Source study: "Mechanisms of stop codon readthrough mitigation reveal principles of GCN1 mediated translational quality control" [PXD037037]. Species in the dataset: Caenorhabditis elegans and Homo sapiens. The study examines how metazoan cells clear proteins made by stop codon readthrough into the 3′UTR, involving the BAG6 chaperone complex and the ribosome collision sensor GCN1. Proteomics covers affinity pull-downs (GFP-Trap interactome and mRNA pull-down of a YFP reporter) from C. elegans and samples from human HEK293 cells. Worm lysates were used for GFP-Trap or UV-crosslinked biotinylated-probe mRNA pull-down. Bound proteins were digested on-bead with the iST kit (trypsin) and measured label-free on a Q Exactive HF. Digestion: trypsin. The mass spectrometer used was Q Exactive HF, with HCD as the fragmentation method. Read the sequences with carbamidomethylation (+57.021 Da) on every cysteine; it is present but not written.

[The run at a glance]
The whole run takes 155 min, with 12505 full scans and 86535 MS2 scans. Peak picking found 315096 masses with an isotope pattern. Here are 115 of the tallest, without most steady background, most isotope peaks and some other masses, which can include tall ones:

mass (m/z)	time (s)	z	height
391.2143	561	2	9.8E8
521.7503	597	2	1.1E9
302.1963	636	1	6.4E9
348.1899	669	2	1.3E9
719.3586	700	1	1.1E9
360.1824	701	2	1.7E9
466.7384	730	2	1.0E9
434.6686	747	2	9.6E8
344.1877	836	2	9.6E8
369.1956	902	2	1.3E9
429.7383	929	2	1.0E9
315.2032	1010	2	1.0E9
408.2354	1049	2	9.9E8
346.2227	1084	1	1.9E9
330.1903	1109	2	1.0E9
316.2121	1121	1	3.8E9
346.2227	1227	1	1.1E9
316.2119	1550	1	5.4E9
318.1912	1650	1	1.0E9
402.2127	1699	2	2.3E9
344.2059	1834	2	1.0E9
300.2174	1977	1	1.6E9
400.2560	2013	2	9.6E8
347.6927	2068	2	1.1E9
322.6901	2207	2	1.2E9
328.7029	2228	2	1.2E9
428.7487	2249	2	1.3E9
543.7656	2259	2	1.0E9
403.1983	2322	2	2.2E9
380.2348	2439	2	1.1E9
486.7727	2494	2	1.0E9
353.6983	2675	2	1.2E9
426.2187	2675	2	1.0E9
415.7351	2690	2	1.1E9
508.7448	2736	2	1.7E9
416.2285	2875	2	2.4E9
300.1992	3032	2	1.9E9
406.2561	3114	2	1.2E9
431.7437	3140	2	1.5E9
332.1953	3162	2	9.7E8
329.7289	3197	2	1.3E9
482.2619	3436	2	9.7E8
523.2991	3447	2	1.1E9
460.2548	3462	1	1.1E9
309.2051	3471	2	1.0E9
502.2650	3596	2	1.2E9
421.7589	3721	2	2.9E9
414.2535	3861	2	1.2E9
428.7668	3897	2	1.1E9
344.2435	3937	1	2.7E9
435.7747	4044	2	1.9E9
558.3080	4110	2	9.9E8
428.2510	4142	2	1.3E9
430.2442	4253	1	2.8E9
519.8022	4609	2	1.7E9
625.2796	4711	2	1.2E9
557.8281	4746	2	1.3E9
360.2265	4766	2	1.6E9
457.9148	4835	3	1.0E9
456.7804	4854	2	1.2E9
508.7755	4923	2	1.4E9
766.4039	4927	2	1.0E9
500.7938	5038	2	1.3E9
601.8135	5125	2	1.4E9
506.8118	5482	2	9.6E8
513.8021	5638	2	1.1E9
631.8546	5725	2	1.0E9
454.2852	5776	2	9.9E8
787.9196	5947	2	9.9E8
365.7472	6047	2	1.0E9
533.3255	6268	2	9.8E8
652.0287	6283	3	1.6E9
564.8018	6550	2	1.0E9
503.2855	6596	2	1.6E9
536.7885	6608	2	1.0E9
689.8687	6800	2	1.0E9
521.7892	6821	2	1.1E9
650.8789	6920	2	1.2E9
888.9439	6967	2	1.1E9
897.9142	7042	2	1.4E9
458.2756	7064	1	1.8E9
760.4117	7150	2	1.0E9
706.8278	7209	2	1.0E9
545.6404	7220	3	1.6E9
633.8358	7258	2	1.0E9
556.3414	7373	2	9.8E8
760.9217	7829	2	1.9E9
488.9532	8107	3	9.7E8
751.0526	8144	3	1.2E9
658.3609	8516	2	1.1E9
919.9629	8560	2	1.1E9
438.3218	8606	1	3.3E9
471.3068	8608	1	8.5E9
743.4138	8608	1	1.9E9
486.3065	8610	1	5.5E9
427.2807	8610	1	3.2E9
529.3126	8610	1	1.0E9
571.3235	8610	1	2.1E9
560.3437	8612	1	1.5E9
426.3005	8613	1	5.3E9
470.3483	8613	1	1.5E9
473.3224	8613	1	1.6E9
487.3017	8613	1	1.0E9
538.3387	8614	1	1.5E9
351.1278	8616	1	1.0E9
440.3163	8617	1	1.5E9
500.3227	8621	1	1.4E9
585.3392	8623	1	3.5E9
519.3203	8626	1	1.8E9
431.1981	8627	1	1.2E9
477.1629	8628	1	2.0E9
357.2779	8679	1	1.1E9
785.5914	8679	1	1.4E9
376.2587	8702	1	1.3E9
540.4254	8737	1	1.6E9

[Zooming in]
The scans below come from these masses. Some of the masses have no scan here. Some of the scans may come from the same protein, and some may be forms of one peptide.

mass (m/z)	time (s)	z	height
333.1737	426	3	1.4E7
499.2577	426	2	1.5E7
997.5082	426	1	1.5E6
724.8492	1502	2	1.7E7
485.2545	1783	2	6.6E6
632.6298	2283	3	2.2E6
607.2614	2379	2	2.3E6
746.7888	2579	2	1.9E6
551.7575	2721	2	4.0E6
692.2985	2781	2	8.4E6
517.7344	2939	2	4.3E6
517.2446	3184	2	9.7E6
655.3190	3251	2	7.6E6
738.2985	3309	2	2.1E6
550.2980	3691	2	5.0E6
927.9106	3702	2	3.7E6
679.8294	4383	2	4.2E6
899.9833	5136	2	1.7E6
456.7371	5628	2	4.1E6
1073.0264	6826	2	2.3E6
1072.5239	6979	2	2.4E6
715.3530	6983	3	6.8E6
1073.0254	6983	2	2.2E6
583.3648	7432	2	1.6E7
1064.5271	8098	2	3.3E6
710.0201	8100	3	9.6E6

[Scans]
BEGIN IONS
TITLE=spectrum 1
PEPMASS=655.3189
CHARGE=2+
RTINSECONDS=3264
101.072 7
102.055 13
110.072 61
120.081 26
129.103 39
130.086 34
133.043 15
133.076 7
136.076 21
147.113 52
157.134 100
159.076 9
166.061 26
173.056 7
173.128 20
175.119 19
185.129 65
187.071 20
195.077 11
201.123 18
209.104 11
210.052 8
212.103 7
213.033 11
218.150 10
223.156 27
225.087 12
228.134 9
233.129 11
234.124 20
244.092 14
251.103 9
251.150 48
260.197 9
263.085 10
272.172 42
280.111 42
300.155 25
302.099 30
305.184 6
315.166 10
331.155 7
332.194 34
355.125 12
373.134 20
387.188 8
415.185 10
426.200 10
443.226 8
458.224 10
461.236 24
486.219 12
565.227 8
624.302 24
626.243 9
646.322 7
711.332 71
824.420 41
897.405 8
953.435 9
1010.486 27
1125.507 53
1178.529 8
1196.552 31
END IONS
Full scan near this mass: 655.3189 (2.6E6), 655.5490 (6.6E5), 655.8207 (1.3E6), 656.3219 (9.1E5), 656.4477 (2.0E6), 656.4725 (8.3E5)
Interpreted peaks:
147.113  y1
218.150  y2
332.194  y3
461.236  y4
624.302  y5
711.332  y6
824.420  y7
1010.486  y9
1125.507  y10
1196.552  y11
185.129  b2
300.155  b3
486.219  b5
129.103  y1-H2O
130.086  y1-NH3
201.123  y2-NH3
315.166  y3-NH3
443.226  y4-H2O
1178.529  y11-H2O
157.134  a2
458.224  a5
159.076  internal AD-CO
173.056  internal DG
187.071  internal AD
244.092  internal EN
251.103  internal SY
302.099  internal DGE
373.134  internal ADGE
387.188  internal GEIS
415.185  internal DGEI
102.055  imm(E)
136.076  imm(Y)
Suggested sequence: IADGEISYENAK, 99%

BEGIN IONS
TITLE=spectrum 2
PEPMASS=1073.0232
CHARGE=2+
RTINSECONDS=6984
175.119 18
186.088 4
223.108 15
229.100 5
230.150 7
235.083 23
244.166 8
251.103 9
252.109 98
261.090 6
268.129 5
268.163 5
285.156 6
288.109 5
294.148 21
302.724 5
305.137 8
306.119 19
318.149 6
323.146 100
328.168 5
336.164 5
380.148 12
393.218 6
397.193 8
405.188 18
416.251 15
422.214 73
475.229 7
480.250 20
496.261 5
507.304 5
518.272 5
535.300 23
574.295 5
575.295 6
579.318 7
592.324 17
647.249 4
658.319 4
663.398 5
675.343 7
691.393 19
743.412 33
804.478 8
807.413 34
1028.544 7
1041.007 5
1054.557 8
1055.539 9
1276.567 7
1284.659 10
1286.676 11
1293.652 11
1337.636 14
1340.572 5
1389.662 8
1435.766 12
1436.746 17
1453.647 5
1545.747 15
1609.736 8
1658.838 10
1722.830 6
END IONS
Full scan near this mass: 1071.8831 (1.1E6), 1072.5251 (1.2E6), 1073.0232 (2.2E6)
Interpreted peaks:
294.148  y2
393.218  y3
480.250  y4
579.318  y5
807.413  y7
1340.572  y12
1453.647  y13
1609.736  y15
1722.830  y16
252.109  b2
323.146  b3
422.214  b4
535.300  b5
592.324  b6
691.393  b7
804.478  b8
1337.636  b13
230.150  y2-CH4SO
416.251  y4-CH4SO
743.412  y7-CH4SO
1276.567  y12-CH4SO
1389.662  y13-CH4SO
1545.747  y15-CH4SO
1658.838  y16-CH4SO
235.083  b2-NH3
305.137  b3-H2O
306.119  b3-NH3
405.188  b4-NH3
518.272  b5-NH3
575.295  b6-NH3
507.304  a5
663.398  a7
229.100  internal PM
318.149  internal MVS
328.168  internal PMV
Suggested sequence: NHAVIGVLSDDTDPMVSVM[Oxidation]K picked at isotope +1, 99%

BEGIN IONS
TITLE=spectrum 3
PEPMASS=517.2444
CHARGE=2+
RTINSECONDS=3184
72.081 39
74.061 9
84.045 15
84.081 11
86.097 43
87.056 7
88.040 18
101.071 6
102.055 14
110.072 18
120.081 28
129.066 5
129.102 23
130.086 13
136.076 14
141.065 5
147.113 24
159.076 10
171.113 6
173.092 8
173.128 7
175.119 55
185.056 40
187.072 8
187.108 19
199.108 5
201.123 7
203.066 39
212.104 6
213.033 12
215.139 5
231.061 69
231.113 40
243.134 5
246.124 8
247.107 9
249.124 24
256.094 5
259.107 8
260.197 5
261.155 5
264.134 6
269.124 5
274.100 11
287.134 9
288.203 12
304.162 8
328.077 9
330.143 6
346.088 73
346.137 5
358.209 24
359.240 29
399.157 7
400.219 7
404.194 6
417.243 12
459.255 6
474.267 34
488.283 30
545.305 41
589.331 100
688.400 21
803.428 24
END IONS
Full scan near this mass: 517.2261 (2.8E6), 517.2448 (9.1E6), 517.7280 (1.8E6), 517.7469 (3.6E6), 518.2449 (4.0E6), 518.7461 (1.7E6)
Interpreted peaks:
175.119  y1
304.162  y2
417.243  y3
488.283  y4
589.331  y5
688.400  y6
803.428  y7
231.061  b2
346.088  b3
287.134  y2-NH3
400.219  y3-NH3
328.077  b3-H2O
88.040  a1
203.066  a2
173.092  internal TA
173.128  internal VT-CO
201.123  internal VT
215.139  internal LE-CO
243.134  internal LE
72.081  imm(V)
74.061  imm(T)
84.045  imm(E-H2O)
86.097  imm(L/I)
102.055  imm(E)
Suggested sequence: DDDVTALER, 98%

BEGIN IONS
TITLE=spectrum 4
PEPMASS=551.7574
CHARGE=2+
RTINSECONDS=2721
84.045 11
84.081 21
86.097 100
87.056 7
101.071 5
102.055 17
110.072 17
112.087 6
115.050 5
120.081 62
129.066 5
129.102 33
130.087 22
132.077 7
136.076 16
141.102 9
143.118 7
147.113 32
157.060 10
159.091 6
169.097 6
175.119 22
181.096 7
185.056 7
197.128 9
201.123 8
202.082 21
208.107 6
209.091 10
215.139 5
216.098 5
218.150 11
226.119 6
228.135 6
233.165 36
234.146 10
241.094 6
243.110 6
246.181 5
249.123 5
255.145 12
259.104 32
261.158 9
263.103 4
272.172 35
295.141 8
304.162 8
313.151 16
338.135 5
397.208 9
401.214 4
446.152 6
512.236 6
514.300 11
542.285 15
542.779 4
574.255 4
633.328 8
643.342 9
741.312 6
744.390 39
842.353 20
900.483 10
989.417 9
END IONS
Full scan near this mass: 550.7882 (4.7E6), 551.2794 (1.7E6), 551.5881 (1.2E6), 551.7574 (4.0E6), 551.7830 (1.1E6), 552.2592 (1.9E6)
Interpreted peaks:
147.113  y1
234.146  y2
397.208  y3
512.236  y4
741.312  y6
842.353  y7
989.417  y8
261.158  b2
129.102  y1-H2O
130.087  y1-NH3
574.255  b5-NH3
233.165  a2
446.152  internal TNDD
84.081  imm(K-NH3)
86.097  imm(L/I)
87.056  imm(N)
120.081  imm(F)
136.076  imm(Y)
Suggested sequence: IFTNDDYSK, 99%

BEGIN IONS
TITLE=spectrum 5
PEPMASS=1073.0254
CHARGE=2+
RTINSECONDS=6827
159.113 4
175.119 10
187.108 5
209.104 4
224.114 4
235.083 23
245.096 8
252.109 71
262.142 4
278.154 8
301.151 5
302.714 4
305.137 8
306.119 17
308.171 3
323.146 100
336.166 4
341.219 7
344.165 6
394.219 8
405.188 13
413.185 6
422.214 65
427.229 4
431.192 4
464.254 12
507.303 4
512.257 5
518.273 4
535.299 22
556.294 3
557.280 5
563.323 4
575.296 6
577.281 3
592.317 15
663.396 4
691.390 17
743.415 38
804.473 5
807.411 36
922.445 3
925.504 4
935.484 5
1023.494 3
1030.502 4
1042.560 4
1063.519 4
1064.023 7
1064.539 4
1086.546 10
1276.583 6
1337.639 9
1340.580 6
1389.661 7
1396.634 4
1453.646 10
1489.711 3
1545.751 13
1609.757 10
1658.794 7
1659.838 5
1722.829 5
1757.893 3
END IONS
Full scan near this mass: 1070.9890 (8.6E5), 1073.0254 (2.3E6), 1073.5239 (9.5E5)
Interpreted peaks:
278.154  y2
464.254  y4
563.323  y5
807.411  y7
922.445  y8
1023.494  y9
1340.580  y12
1453.646  y13
1609.757  y15
1722.829  y16
252.109  b2
323.146  b3
422.214  b4
535.299  b5
592.317  b6
691.390  b7
804.473  b8
1337.639  b13
743.415  y7-CH4SO
1276.583  y12-CH4SO
1389.661  y13-CH4SO
1545.751  y15-CH4SO
1757.893  y17-CH4SO
235.083  b2-NH3
305.137  b3-H2O
306.119  b3-NH3
405.188  b4-NH3
518.273  b5-NH3
575.296  b6-NH3
224.114  a2
394.219  a4
507.303  a5
663.396  a7
1063.519  precursor-H2O++
159.113  internal VS-CO
187.108  internal VS
209.104  internal HA
245.096  internal PM[Oxidation]
308.171  internal HAV
341.219  internal AVIG
344.165  internal PM[Oxidation]V
1064.023  precursor-H2O++ M+1
Suggested sequence: NHAVIGVLSDDTDPM[Oxidation]VSVMK picked at isotope +1, 90%; or NHAVIGVLSDDTDP[Oxidation]MVSVMK picked at isotope +1, 10%
The doubt is over which residue is modified.

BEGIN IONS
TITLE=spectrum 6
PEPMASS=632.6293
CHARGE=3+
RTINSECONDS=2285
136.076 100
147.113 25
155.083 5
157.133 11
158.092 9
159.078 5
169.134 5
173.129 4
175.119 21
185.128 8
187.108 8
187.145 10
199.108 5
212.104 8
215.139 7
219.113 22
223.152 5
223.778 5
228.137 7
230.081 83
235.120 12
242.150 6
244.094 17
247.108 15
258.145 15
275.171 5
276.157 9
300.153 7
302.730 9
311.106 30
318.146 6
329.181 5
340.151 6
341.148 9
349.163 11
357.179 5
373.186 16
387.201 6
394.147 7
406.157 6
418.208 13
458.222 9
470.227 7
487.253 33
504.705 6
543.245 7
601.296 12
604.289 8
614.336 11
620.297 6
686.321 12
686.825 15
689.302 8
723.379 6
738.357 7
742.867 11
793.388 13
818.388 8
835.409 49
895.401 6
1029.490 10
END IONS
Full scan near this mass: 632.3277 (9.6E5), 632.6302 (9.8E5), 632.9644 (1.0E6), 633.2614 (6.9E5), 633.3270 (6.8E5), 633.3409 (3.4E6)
Interpreted peaks:
147.113  y1
276.157  y2
487.253  y4
601.296  y5
738.357  y6
835.409  y7
418.208  y7++
1029.490  y9
686.321  y12++
742.867  y13++
793.388  y14++
311.106  b2
258.145  y2-H2O
470.227  y4-NH3
818.388  y7-NH3
620.297  y11-H2O++
247.108  b2-CH4SO
394.147  b3-H2O
187.145  internal TL-CO
212.104  internal NP
215.139  internal TL
228.137  internal LN
235.120  internal HP
244.094  internal NE
329.181  internal TLN
341.148  internal PNE
349.163  internal PHN
357.179  internal LNE
689.302  internal PHNPNE
136.076  imm(Y)
686.825  y12++ M+1
Suggested sequence: YM[Oxidation]TLNEVGHPHNPNEK, 99%

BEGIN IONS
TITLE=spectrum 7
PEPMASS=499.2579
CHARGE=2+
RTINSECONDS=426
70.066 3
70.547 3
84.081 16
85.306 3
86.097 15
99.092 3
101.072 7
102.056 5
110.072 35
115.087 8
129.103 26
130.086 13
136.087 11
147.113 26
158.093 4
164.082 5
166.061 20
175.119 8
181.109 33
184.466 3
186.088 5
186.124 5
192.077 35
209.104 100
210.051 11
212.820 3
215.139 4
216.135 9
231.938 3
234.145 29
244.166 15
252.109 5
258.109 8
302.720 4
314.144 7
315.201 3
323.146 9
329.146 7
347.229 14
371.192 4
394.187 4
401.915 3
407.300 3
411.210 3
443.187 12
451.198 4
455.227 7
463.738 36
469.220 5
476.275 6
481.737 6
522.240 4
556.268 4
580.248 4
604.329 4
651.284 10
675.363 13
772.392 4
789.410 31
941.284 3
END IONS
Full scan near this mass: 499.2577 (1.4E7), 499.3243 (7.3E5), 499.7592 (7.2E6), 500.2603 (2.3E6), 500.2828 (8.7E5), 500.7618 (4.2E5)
Interpreted peaks:
147.113  y1
234.145  y2
347.229  y3
476.275  y4
604.329  y5
675.363  y6
789.410  y7
463.738  y8++
209.104  b2
323.146  b3
394.187  b4
522.240  b5
651.284  b6
129.103  y1-H2O
130.086  y1-NH3
216.135  y2-H2O
772.392  y7-NH3
455.227  y8-NH3++
181.109  a2
158.093  internal NA-CO
186.088  internal NA
252.109  internal HN
258.109  internal QE
314.144  internal NAQ
329.146  internal AQE
371.192  internal QEL
443.187  internal NAQE
84.081  imm(K-NH3)
86.097  imm(L/I)
101.072  imm(Q)
102.056  imm(E)
110.072  imm(H)
Suggested sequence: AHNAQELSK, 99%

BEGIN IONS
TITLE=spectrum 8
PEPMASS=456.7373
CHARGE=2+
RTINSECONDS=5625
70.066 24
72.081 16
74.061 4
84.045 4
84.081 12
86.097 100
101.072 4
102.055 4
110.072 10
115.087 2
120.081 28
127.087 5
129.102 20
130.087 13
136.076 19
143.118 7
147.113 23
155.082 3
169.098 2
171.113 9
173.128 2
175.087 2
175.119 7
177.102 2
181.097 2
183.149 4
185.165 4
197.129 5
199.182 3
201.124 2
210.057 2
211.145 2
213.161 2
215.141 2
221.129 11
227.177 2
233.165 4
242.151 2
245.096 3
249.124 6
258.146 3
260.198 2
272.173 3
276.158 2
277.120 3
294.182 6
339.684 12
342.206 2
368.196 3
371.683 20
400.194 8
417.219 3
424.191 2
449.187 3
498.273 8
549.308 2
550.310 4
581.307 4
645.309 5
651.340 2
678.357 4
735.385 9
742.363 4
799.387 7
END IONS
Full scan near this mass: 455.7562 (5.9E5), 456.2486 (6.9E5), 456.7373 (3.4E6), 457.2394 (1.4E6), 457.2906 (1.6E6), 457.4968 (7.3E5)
Interpreted peaks:
147.113  y1
294.182  y2
498.273  y4
645.309  y5
742.363  y6
371.683  y6++
799.387  y7
400.194  y7++
171.113  b2
129.102  y1-H2O
130.087  y1-NH3
581.307  y5-CH4SO
339.684  y6-CH4SO++
735.385  y7-CH4SO
368.196  y7-CH4SO++
143.118  a2
127.087  internal GP-CO
155.082  internal GP
245.096  internal PM[Oxidation]
449.187  internal PM[Oxidation]GF
70.066  imm(P)
84.081  imm(K-NH3)
86.097  imm(L/I)
120.081  imm(F)
Suggested sequence: LGPM[Oxidation]GFFK, 99%

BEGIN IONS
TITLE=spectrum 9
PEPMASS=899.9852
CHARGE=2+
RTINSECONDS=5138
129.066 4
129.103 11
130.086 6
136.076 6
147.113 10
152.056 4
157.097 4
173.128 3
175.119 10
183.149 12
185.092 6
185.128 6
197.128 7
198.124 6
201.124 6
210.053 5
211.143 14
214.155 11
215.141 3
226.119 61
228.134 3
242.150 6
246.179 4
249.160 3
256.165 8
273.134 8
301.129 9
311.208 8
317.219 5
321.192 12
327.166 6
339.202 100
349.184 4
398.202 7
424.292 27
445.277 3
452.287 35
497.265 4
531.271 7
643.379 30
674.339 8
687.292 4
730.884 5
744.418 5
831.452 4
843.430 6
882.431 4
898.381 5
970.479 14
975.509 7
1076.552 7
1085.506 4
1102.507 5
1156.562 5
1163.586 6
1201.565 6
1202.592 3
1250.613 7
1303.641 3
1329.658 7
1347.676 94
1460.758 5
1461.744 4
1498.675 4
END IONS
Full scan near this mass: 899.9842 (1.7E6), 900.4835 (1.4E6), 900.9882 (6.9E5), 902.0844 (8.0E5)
Interpreted peaks:
147.113  y1
246.179  y2
317.219  y3
445.277  y4
643.379  y6
744.418  y7
831.452  y8
975.509  y10
1076.552  y11
1163.586  y12
1250.613  y13
1347.676  y14
674.339  y14++
1460.758  y15
730.884  y15++
843.430  y17++
211.143  b2
339.202  b3
452.287  b4
1156.562  b12
129.103  y1-H2O
130.086  y1-NH3
1329.658  y14-H2O
321.192  b3-H2O
183.149  a2
311.208  a3
424.292  a4
157.097  internal PS-CO
185.092  internal PS
198.124  internal PQ-CO
214.155  internal QI-CO
226.119  internal PQ
242.150  internal QI
327.166  internal PTQ
398.202  internal PTQA
Suggested sequence: LPQIPSSTGSSTPTQAVK, 99%

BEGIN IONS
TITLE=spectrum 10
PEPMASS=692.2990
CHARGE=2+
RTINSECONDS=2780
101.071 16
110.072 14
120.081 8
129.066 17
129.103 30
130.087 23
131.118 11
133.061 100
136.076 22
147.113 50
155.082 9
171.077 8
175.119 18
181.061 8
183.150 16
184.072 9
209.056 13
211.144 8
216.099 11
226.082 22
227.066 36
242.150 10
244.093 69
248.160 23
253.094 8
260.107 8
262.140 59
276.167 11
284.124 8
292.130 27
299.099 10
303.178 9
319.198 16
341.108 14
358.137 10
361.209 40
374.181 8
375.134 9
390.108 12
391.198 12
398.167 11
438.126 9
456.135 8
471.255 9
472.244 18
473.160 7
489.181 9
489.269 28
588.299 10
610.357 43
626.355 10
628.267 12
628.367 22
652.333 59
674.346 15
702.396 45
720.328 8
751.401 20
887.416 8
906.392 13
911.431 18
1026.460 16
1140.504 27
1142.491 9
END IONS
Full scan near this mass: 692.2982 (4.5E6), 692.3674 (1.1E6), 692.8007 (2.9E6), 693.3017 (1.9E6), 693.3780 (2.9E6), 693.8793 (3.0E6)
Interpreted peaks:
147.113  y1
262.140  y2
361.209  y3
489.269  y4
652.333  y5
751.401  y6
911.431  y7
1026.460  y8
1140.504  y9
244.093  b2
358.137  b3
473.160  b4
129.103  y1-H2O
130.087  y1-NH3
471.255  y4-H2O
472.244  y4-NH3
226.082  b2-H2O
227.066  b2-NH3
341.108  b3-NH3
456.135  b4-NH3
216.099  a2
260.107  internal CV
292.130  internal YQ
375.134  internal DCV
390.108  internal NDC
391.198  internal VYQ
489.181  internal NDCV
101.071  imm(Q)
136.076  imm(Y)
Suggested sequence: DQNDCVYQVDK, 99%

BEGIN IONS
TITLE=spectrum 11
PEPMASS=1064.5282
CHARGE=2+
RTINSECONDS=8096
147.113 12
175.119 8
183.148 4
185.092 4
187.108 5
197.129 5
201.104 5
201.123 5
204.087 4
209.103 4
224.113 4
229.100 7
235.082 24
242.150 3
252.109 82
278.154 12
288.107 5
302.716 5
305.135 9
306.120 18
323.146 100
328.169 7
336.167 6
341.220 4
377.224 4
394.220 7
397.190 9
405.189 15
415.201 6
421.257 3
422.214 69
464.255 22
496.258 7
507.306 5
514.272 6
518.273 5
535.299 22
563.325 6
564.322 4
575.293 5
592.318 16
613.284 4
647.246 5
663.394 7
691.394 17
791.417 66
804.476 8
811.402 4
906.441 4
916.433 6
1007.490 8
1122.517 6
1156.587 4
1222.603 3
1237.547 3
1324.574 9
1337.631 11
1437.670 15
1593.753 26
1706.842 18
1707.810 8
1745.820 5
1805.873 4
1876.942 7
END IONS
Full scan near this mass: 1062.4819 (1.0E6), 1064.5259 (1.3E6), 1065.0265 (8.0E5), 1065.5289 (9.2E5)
Interpreted peaks:
147.113  y1
278.154  y2
377.224  y3
464.255  y4
563.325  y5
791.417  y7
906.441  y8
1007.490  y9
1122.517  y10
1237.547  y11
1324.574  y12
1437.670  y13
1593.753  y15
1706.842  y16
1876.942  y18
252.109  b2
323.146  b3
422.214  b4
535.299  b5
592.318  b6
691.394  b7
804.476  b8
1222.603  b12
1337.631  b13
235.082  b2-NH3
305.135  b3-H2O
306.120  b3-NH3
405.189  b4-NH3
518.273  b5-NH3
575.293  b6-NH3
224.113  a2
394.220  a4
507.306  a5
564.322  a6
663.394  a7
187.108  internal VS
201.104  internal PM-CO
201.123  internal LS
209.103  internal HA
229.100  internal PM
328.169  internal PMV
341.220  internal AVIG
415.201  internal PMVS
421.257  internal HAVI
514.272  internal PMVSV
Suggested sequence: NHAVIGVLSDDTDPMVSVMK, 99%

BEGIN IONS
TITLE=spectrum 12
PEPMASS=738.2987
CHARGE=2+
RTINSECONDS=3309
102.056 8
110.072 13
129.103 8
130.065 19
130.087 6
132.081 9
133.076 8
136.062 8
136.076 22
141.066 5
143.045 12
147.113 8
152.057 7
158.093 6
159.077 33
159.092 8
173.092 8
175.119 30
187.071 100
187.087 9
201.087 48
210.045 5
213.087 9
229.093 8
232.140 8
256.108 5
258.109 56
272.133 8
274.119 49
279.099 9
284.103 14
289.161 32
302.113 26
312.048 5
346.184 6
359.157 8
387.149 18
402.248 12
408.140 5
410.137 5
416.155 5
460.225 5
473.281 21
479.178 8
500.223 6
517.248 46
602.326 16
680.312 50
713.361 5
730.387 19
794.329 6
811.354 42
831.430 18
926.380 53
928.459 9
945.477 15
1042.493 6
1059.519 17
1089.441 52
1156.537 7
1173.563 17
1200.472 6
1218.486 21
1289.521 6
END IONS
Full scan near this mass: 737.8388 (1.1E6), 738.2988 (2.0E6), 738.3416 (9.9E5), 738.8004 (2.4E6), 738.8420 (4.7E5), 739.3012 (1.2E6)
Interpreted peaks:
175.119  y1
232.140  y2
346.184  y3
460.225  y4
517.248  y5
680.312  y6
811.354  y7
926.380  y8
1089.441  y9
1218.486  y10
1289.521  y11
187.071  b2
258.109  b3
387.149  b4
158.093  y1-NH3
500.223  y5-NH3
794.329  y7-NH3
1200.472  y10-H2O
159.077  a2
359.157  a4
173.092  internal AE-CO
201.087  internal AE
229.093  internal NN
279.099  internal YD
408.140  internal EYD
410.137  internal YDM
479.178  internal AEYD
102.056  imm(E)
136.076  imm(Y)
Suggested sequence: DAAEYDMYGNNGR, 99%
Another precursor seems to contribute: DWNNNTQEAINR (2+, m/z 737.84): y2 289.161, b2 302.113, y3 402.248, b3 416.155, y4 473.281, y5 602.326, y6 730.387, y7 831.430, y8 945.477, y9 1059.519, y10 1173.563

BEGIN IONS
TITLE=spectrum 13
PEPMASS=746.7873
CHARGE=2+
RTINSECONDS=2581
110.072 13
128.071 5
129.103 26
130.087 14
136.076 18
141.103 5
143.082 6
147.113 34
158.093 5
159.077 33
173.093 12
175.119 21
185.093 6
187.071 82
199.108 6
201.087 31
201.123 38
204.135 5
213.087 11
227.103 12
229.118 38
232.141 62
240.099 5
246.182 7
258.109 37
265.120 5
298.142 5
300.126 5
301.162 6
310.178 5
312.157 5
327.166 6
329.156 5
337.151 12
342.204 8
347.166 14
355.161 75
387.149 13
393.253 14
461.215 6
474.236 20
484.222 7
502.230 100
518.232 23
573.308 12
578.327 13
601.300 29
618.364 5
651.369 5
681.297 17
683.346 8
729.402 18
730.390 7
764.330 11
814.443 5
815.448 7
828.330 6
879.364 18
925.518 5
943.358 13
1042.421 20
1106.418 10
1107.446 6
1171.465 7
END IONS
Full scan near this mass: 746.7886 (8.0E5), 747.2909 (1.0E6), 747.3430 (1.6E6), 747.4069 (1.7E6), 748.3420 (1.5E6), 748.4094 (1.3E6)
Compared with scan 12, this peptide measures about 16.98 Da heavier. The peaks in common include scan 12's b2, b3, b4, y1 and y2. Moved by the same mass: that scan's y7 to 828.330, y8 to 943.358, y9 to 1106.418.
Interpreted peaks:
175.119  y1
232.141  y2
347.166  y3
461.215  y4
518.232  y5
681.297  y6
828.330  y7
943.358  y8
1106.418  y9
187.071  b2
258.109  b3
387.149  b4
158.093  y1-NH3
329.156  y3-H2O
764.330  y7-CH4SO
879.364  y8-CH4SO
1042.421  y9-CH4SO
1171.465  y10-CH4SO
240.099  b3-H2O
159.077  a2
136.076  imm(Y)
Suggested sequence: DAAEYDM[Oxidation]YGNN[Deamidated]GR, 98%

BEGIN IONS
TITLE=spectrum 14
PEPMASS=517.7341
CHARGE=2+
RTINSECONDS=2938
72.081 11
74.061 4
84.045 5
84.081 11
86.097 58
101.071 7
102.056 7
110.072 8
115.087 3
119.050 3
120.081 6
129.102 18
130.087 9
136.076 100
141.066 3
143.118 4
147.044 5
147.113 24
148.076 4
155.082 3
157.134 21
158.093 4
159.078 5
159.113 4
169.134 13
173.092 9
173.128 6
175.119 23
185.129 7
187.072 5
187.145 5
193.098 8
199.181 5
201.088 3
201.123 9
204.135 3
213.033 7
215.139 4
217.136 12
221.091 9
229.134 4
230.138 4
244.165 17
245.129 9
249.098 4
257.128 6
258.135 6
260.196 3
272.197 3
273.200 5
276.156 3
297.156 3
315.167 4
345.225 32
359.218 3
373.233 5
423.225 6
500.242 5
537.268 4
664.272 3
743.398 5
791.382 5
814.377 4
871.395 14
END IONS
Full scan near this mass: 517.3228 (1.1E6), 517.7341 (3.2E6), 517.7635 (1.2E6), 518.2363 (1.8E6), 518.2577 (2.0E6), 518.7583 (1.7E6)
Interpreted peaks:
147.113  y1
276.156  y2
423.225  y3
537.268  y4
814.377  y7
871.395  y8
221.091  b2
129.102  y1-H2O
130.087  y1-NH3
193.098  a2
84.045  imm(E-H2O)
84.081  imm(K-NH3)
102.056  imm(E)
120.081  imm(F)
136.076  imm(Y)
Suggested sequence: YGGGYNFEK, 99%

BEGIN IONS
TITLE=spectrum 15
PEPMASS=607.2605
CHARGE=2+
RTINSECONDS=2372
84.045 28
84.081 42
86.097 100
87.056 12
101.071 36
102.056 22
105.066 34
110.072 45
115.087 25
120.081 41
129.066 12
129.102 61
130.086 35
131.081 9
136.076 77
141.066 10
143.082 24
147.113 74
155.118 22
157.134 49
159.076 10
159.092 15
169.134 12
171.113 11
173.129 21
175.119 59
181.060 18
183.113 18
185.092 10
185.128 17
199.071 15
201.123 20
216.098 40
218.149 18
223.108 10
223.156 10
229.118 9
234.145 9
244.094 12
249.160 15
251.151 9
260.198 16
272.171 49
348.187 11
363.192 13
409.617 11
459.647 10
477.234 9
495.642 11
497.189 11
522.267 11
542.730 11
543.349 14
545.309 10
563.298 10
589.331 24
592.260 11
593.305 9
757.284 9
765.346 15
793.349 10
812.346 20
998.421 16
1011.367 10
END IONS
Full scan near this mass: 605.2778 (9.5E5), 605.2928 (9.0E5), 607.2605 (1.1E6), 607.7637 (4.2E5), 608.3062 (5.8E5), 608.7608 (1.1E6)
Interpreted peaks:
147.113  y1
234.145  y2
348.187  y3
477.234  y4
592.260  y5
812.346  y7
998.421  y8
216.098  b2
129.102  y1-H2O
130.086  y1-NH3
199.071  b2-NH3
84.045  imm(E-H2O)
84.081  imm(K-NH3)
87.056  imm(N)
101.071  imm(Q)
102.056  imm(E)
136.076  imm(Y)
159.092  imm(W)
Suggested sequence: SQWGYDENSK, 99%

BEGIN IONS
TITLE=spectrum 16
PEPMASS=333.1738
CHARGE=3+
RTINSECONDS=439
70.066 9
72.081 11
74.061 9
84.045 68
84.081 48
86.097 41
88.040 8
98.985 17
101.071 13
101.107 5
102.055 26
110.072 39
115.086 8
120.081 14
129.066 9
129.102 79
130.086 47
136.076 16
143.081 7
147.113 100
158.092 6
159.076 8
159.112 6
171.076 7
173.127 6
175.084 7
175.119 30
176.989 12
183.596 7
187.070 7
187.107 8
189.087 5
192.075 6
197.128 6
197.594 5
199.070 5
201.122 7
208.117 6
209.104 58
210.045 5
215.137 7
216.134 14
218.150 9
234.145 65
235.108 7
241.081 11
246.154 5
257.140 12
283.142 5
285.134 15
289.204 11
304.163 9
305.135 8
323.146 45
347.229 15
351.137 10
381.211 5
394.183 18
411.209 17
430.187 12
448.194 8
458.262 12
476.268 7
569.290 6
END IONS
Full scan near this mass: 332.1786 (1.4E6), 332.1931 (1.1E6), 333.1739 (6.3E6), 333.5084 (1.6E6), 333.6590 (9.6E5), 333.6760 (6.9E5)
The same neutral mass as scan 7, in a different charge state and at about the same time. The peaks in common include scan 7's b2, b3, b4, y1, y2, y3 and y4.
Interpreted peaks:
147.113  y1
74.061  y1++
234.145  y2
347.229  y3
476.268  y4
209.104  b2
323.146  b3
394.183  b4
197.594  b4++
129.102  y1-H2O
130.086  y1-NH3
216.134  y2-H2O
458.262  y4-H2O
305.135  b3-H2O
173.127  internal LS-CO
201.122  internal LS
84.045  imm(E-H2O)
84.081  imm(K-NH3)
86.097  imm(L/I)
101.071  imm(Q)
101.107  imm(K)
102.055  imm(E)
110.072  imm(H)
Suggested sequence: AHNAQELSK, 99%

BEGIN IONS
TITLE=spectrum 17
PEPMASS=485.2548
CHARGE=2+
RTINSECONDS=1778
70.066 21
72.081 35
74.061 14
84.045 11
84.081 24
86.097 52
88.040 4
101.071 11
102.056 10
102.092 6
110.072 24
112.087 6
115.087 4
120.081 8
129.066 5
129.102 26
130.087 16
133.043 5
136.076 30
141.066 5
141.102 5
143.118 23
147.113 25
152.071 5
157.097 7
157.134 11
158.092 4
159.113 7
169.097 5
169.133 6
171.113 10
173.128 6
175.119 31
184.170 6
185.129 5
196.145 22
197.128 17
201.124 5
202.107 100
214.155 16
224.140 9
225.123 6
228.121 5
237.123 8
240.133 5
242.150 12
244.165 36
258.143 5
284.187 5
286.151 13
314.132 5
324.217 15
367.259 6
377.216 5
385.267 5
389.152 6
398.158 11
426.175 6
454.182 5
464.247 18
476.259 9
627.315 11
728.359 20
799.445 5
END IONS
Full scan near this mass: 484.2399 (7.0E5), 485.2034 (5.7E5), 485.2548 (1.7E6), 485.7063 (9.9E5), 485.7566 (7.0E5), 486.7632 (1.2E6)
Interpreted peaks:
175.119  y1
377.216  y3
464.247  y4
627.315  y5
728.359  y6
242.150  b2
158.092  y1-NH3
224.140  b2-H2O
225.123  b2-NH3
101.071  a1
214.155  a2
74.061  imm(T)
84.045  imm(Q-NH3)
86.097  imm(L/I)
112.087  imm(R-NH3)
136.076  imm(Y)
Suggested sequence: QLTYSTTR, 99%

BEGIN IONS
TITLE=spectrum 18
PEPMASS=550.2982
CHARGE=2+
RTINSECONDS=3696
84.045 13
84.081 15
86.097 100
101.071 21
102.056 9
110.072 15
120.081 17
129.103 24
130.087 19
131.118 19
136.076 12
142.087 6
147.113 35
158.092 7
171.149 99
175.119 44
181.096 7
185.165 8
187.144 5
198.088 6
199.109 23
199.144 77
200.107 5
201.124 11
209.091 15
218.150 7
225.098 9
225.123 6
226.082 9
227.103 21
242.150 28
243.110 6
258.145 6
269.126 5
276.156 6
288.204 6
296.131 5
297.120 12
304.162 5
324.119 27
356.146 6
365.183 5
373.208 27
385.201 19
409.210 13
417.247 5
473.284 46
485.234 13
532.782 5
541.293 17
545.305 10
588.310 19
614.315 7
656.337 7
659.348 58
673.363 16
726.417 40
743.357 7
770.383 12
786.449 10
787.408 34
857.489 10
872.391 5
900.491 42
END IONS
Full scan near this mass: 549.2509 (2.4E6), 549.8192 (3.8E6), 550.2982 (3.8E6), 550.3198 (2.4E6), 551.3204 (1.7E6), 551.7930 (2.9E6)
Interpreted peaks:
175.119  y1
304.162  y2
417.247  y3
545.305  y4
673.363  y5
786.449  y6
857.489  y7
243.110  b2
158.092  y1-NH3
656.337  y5-NH3
225.098  b2-H2O
226.082  b2-NH3
297.120  b3-NH3
101.071  a1
541.293  precursor-H2O++
84.045  imm(E-H2O)
86.097  imm(L/I)
102.056  imm(E)
Suggested sequence: QNALQQLER, 99%
Another precursor seems to contribute: VVLQADGQIR (2+, m/z 549.82): b2 199.144, y2 288.204, y4 473.284, y5 588.310, y6 659.348, y7 787.408, y8 900.491

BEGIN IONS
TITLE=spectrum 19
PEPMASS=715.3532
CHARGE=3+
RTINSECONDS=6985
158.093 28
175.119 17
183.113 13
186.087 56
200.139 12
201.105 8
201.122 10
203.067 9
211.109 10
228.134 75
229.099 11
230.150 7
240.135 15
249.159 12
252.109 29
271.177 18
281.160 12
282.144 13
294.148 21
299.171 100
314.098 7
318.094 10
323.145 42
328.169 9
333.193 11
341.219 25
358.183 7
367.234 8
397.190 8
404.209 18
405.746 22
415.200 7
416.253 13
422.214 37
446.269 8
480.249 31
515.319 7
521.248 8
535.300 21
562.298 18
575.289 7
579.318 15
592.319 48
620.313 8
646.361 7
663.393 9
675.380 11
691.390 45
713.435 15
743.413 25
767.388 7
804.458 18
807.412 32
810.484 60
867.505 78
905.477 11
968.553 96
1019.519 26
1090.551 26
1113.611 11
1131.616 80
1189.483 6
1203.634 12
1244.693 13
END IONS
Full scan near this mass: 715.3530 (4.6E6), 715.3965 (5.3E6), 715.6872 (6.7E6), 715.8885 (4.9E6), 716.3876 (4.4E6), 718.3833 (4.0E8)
Relative to scan 11, the neutral mass is about 16.00 Da heavier. Recurring here: scan 11's b2, b3, b4, b5, b6 and b7. Shifted by that mass: that scan's y2 to 294.148, y4 to 480.249, y5 to 579.318, y7 to 807.412.
Interpreted peaks:
294.148  y2
480.249  y4
579.318  y5
807.412  y7
404.209  y7++
252.109  b2
323.145  b3
422.214  b4
535.300  b5
592.319  b6
691.390  b7
230.150  y2-CH4SO
416.253  y4-CH4SO
515.319  y5-CH4SO
281.160  y5-H2O++
646.361  y6-CH4SO
743.413  y7-CH4SO
575.289  b6-NH3
663.393  a7
318.094  internal SDD
328.169  internal PMV
415.200  internal PMVS
Suggested sequence: NHAVIGVLSDDTDPMVSVM[Oxidation]K, 99%
Another precursor seems to contribute: LNLANTEITQWK (2+, m/z 715.89): b2 228.134, y2 333.193, b3 341.219, y4 562.298, y5 675.380, y7 905.477, y8 1019.519, y9 1090.551, y10 1203.634

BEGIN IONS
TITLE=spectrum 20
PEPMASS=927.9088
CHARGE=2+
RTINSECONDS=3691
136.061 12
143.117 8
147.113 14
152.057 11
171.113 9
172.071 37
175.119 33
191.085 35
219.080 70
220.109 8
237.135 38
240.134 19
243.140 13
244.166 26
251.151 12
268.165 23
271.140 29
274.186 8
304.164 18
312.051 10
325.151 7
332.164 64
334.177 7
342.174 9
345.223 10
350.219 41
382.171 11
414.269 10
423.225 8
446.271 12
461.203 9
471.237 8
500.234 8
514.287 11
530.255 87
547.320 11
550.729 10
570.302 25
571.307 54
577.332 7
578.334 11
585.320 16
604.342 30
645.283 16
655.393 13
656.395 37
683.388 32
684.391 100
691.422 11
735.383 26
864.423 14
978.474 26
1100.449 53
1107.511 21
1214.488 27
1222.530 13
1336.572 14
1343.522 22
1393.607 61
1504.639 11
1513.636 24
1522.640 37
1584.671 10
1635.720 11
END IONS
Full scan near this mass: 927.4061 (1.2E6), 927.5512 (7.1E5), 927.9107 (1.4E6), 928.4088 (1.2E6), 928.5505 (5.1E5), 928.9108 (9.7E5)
Interpreted peaks:
175.119  y1
304.164  y2
530.255  y4
645.283  y5
1100.449  y9
550.729  y9++
1214.488  y10
1343.522  y11
1513.636  y13
1584.671  y14
172.071  b2
271.140  b3
342.174  b4
325.151  b4-NH3
382.171  b5-NH3
Suggested sequence: GNVAGLENPNEDDPEER, 99%

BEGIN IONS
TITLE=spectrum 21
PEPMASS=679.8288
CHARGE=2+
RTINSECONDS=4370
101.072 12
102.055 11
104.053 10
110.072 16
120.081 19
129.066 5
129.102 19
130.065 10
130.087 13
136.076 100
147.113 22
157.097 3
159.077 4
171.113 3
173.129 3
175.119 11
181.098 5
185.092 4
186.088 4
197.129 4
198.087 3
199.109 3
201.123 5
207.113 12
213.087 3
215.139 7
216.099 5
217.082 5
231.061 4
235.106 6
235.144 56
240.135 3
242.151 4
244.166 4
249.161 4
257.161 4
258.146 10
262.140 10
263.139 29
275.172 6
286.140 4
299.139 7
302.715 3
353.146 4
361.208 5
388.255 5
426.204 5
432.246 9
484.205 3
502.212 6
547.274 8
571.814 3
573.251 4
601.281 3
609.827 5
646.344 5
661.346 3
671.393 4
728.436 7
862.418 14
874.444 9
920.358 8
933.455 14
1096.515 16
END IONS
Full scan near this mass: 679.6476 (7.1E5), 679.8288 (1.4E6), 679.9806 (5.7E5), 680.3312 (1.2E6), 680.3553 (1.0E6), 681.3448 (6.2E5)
Interpreted peaks:
147.113  y1
262.140  y2
361.208  y3
432.246  y4
547.274  y5
646.344  y6
862.418  y8
933.455  y9
1096.515  y10
263.139  b2
426.204  b3
129.102  y1-H2O
130.087  y1-NH3
235.144  a2
159.077  internal AS
171.113  internal AV
217.082  internal SE
286.140  internal VDA
102.055  imm(E)
136.076  imm(Y)
Suggested sequence: VYYASEVDAVDK, 99%

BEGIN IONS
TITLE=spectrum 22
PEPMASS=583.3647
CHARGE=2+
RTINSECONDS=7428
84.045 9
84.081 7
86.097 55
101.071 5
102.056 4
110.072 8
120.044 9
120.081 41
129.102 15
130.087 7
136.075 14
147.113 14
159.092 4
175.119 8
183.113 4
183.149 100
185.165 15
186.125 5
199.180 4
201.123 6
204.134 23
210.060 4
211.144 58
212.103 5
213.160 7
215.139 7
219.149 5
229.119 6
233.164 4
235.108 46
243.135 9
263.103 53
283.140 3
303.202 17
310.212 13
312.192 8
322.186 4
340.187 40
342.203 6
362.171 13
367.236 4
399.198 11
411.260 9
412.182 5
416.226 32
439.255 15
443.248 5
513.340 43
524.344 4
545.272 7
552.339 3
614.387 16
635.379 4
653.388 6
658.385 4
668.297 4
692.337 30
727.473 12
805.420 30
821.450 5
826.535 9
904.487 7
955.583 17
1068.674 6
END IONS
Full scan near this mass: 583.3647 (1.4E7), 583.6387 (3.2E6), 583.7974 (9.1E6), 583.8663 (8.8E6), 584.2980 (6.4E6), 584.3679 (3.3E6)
Interpreted peaks:
147.113  y1
204.134  y2
303.202  y3
513.340  y5
614.387  y6
727.473  y7
826.535  y8
955.583  y9
1068.674  y10
211.144  b2
340.187  b3
439.255  b4
552.339  b5
653.388  b6
129.102  y1-H2O
130.087  y1-NH3
186.125  y2-H2O
635.379  b6-H2O
183.149  a2
312.192  a3
411.260  a4
524.344  a5
185.165  internal VI-CO
201.123  internal EV-CO
213.160  internal VI
215.139  internal IT
229.119  internal EV
243.135  internal LE
310.212  internal PLV
342.203  internal LEV
367.236  internal PLVG
443.248  internal EVIT
84.045  imm(E-H2O)
84.081  imm(K-NH3)
86.097  imm(L/I)
102.056  imm(E)
Suggested sequence: PLEVITPLVGK, 99%

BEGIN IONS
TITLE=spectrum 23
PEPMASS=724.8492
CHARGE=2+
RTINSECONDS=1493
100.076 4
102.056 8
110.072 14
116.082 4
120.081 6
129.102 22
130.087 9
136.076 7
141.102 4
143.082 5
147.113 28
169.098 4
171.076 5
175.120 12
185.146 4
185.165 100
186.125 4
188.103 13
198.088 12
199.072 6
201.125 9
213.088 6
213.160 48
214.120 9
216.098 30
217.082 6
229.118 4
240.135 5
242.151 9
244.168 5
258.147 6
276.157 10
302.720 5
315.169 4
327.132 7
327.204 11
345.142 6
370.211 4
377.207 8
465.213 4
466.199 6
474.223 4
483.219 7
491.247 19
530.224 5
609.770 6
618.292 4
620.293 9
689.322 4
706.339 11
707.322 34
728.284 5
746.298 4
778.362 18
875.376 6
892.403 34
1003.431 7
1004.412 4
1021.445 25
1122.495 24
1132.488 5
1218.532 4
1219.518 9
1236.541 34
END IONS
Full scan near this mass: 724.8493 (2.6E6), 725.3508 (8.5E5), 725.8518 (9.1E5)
Interpreted peaks:
147.113  y1
276.157  y2
377.207  y3
491.247  y4
620.293  y5
707.322  y6
778.362  y7
892.403  y8
1021.445  y9
1122.495  y10
1236.541  y11
213.160  b2
327.204  b3
129.102  y1-H2O
130.087  y1-NH3
258.147  y2-H2O
474.223  y4-NH3
689.322  y6-H2O
875.376  y8-NH3
1003.431  y9-H2O
1004.412  y9-NH3
1218.532  y11-H2O
1219.518  y11-NH3
609.770  y11-H2O++
185.165  a2
186.125  internal VN-CO
188.103  internal NT-CO
198.088  internal NT-H2O
199.072  internal SE-H2O
214.120  internal VN
216.098  internal NT
217.082  internal SE
315.169  internal VNT
327.132  internal NTE-H2O
345.142  internal NTE
102.056  imm(E)
Suggested sequence: LVNTENASENTEK, 99%

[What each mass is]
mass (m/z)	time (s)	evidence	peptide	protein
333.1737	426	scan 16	AHNAQELSK	syx-7
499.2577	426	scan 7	AHNAQELSK	syx-7
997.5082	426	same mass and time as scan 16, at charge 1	AHNAQELSK	syx-7
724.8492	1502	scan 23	LVNTENASENTEK	ubxn-4
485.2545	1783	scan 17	QLTYSTTR	slc-25a10
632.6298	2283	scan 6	YM[Oxidation]TLNEVGHPHNPNEK	eol-1
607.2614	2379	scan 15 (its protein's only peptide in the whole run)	SQWGYDENSK	N-alpha-acetyltransferase 40 (Q95X11) (rests on one peptide)
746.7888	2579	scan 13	DAAEYDM[Oxidation]YGNN[Deamidated]GR	syx-7
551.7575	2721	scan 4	IFTNDDYSK	ubxn-4
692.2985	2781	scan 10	DQNDCVYQVDK	eol-1
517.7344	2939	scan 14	YGGGYNFEK	eol-1
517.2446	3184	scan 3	DDDVTALER	nlp-36
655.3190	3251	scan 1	IADGEISYENAK	eol-1
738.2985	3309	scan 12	DAAEYDMYGNNGR	syx-7
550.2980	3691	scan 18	QNALQQLER	syx-7
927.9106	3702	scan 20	GNVAGLENPNEDDPEER	ubxn-4
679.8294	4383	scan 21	VYYASEVDAVDK	eol-1
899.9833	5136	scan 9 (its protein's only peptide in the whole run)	LPQIPSSTGSSTPTQAVK	dcp-66 (rests on one peptide)
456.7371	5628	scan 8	LGPM[Oxidation]GFFK	slc-25a10
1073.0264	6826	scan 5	NHAVIGVLSDDTDPM[Oxidation]VSVMK picked at isotope +1 (site uncertain)	rpt-2
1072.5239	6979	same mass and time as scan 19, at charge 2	NHAVIGVLSDDTDPMVSVM[Oxidation]K	rpt-2
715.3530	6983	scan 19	NHAVIGVLSDDTDPMVSVM[Oxidation]K	rpt-2
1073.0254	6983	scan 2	NHAVIGVLSDDTDPMVSVM[Oxidation]K picked at isotope +1	rpt-2
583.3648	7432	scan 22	PLEVITPLVGK	ubxn-4
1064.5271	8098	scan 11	NHAVIGVLSDDTDPMVSVMK	rpt-2
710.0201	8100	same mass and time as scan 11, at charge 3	NHAVIGVLSDDTDPMVSVMK	rpt-2

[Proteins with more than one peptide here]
- Scans 1, 6, 10, 14 and 21: 5 peptides of Decapping nuclease (eol-1, A5JYX9). These scans cover residues 132-156, 180-191, 234-244 and 288-299 of its 316 residues.
- Scans 4, 20, 22 and 23: 4 peptides of UBX domain-containing protein 4 (ubxn-4, P34631). These scans cover residues 88-98, 256-268, 333-341 and 442-458 of its 469 residues.
- Scans 7, 12, 13, 16 and 18: 3 peptides of t-SNARE coiled-coil homology domain-containing protein (syx-7, O62236). These scans cover residues 54-62, 126-138 and 160-168 of its 248 residues.
- Scans 8 and 17: 2 peptides of Mitochondrial dicarboxylate carrier (slc-25a10, G5EE96). These scans cover residues 73-80 and 248-255 of its 290 residues.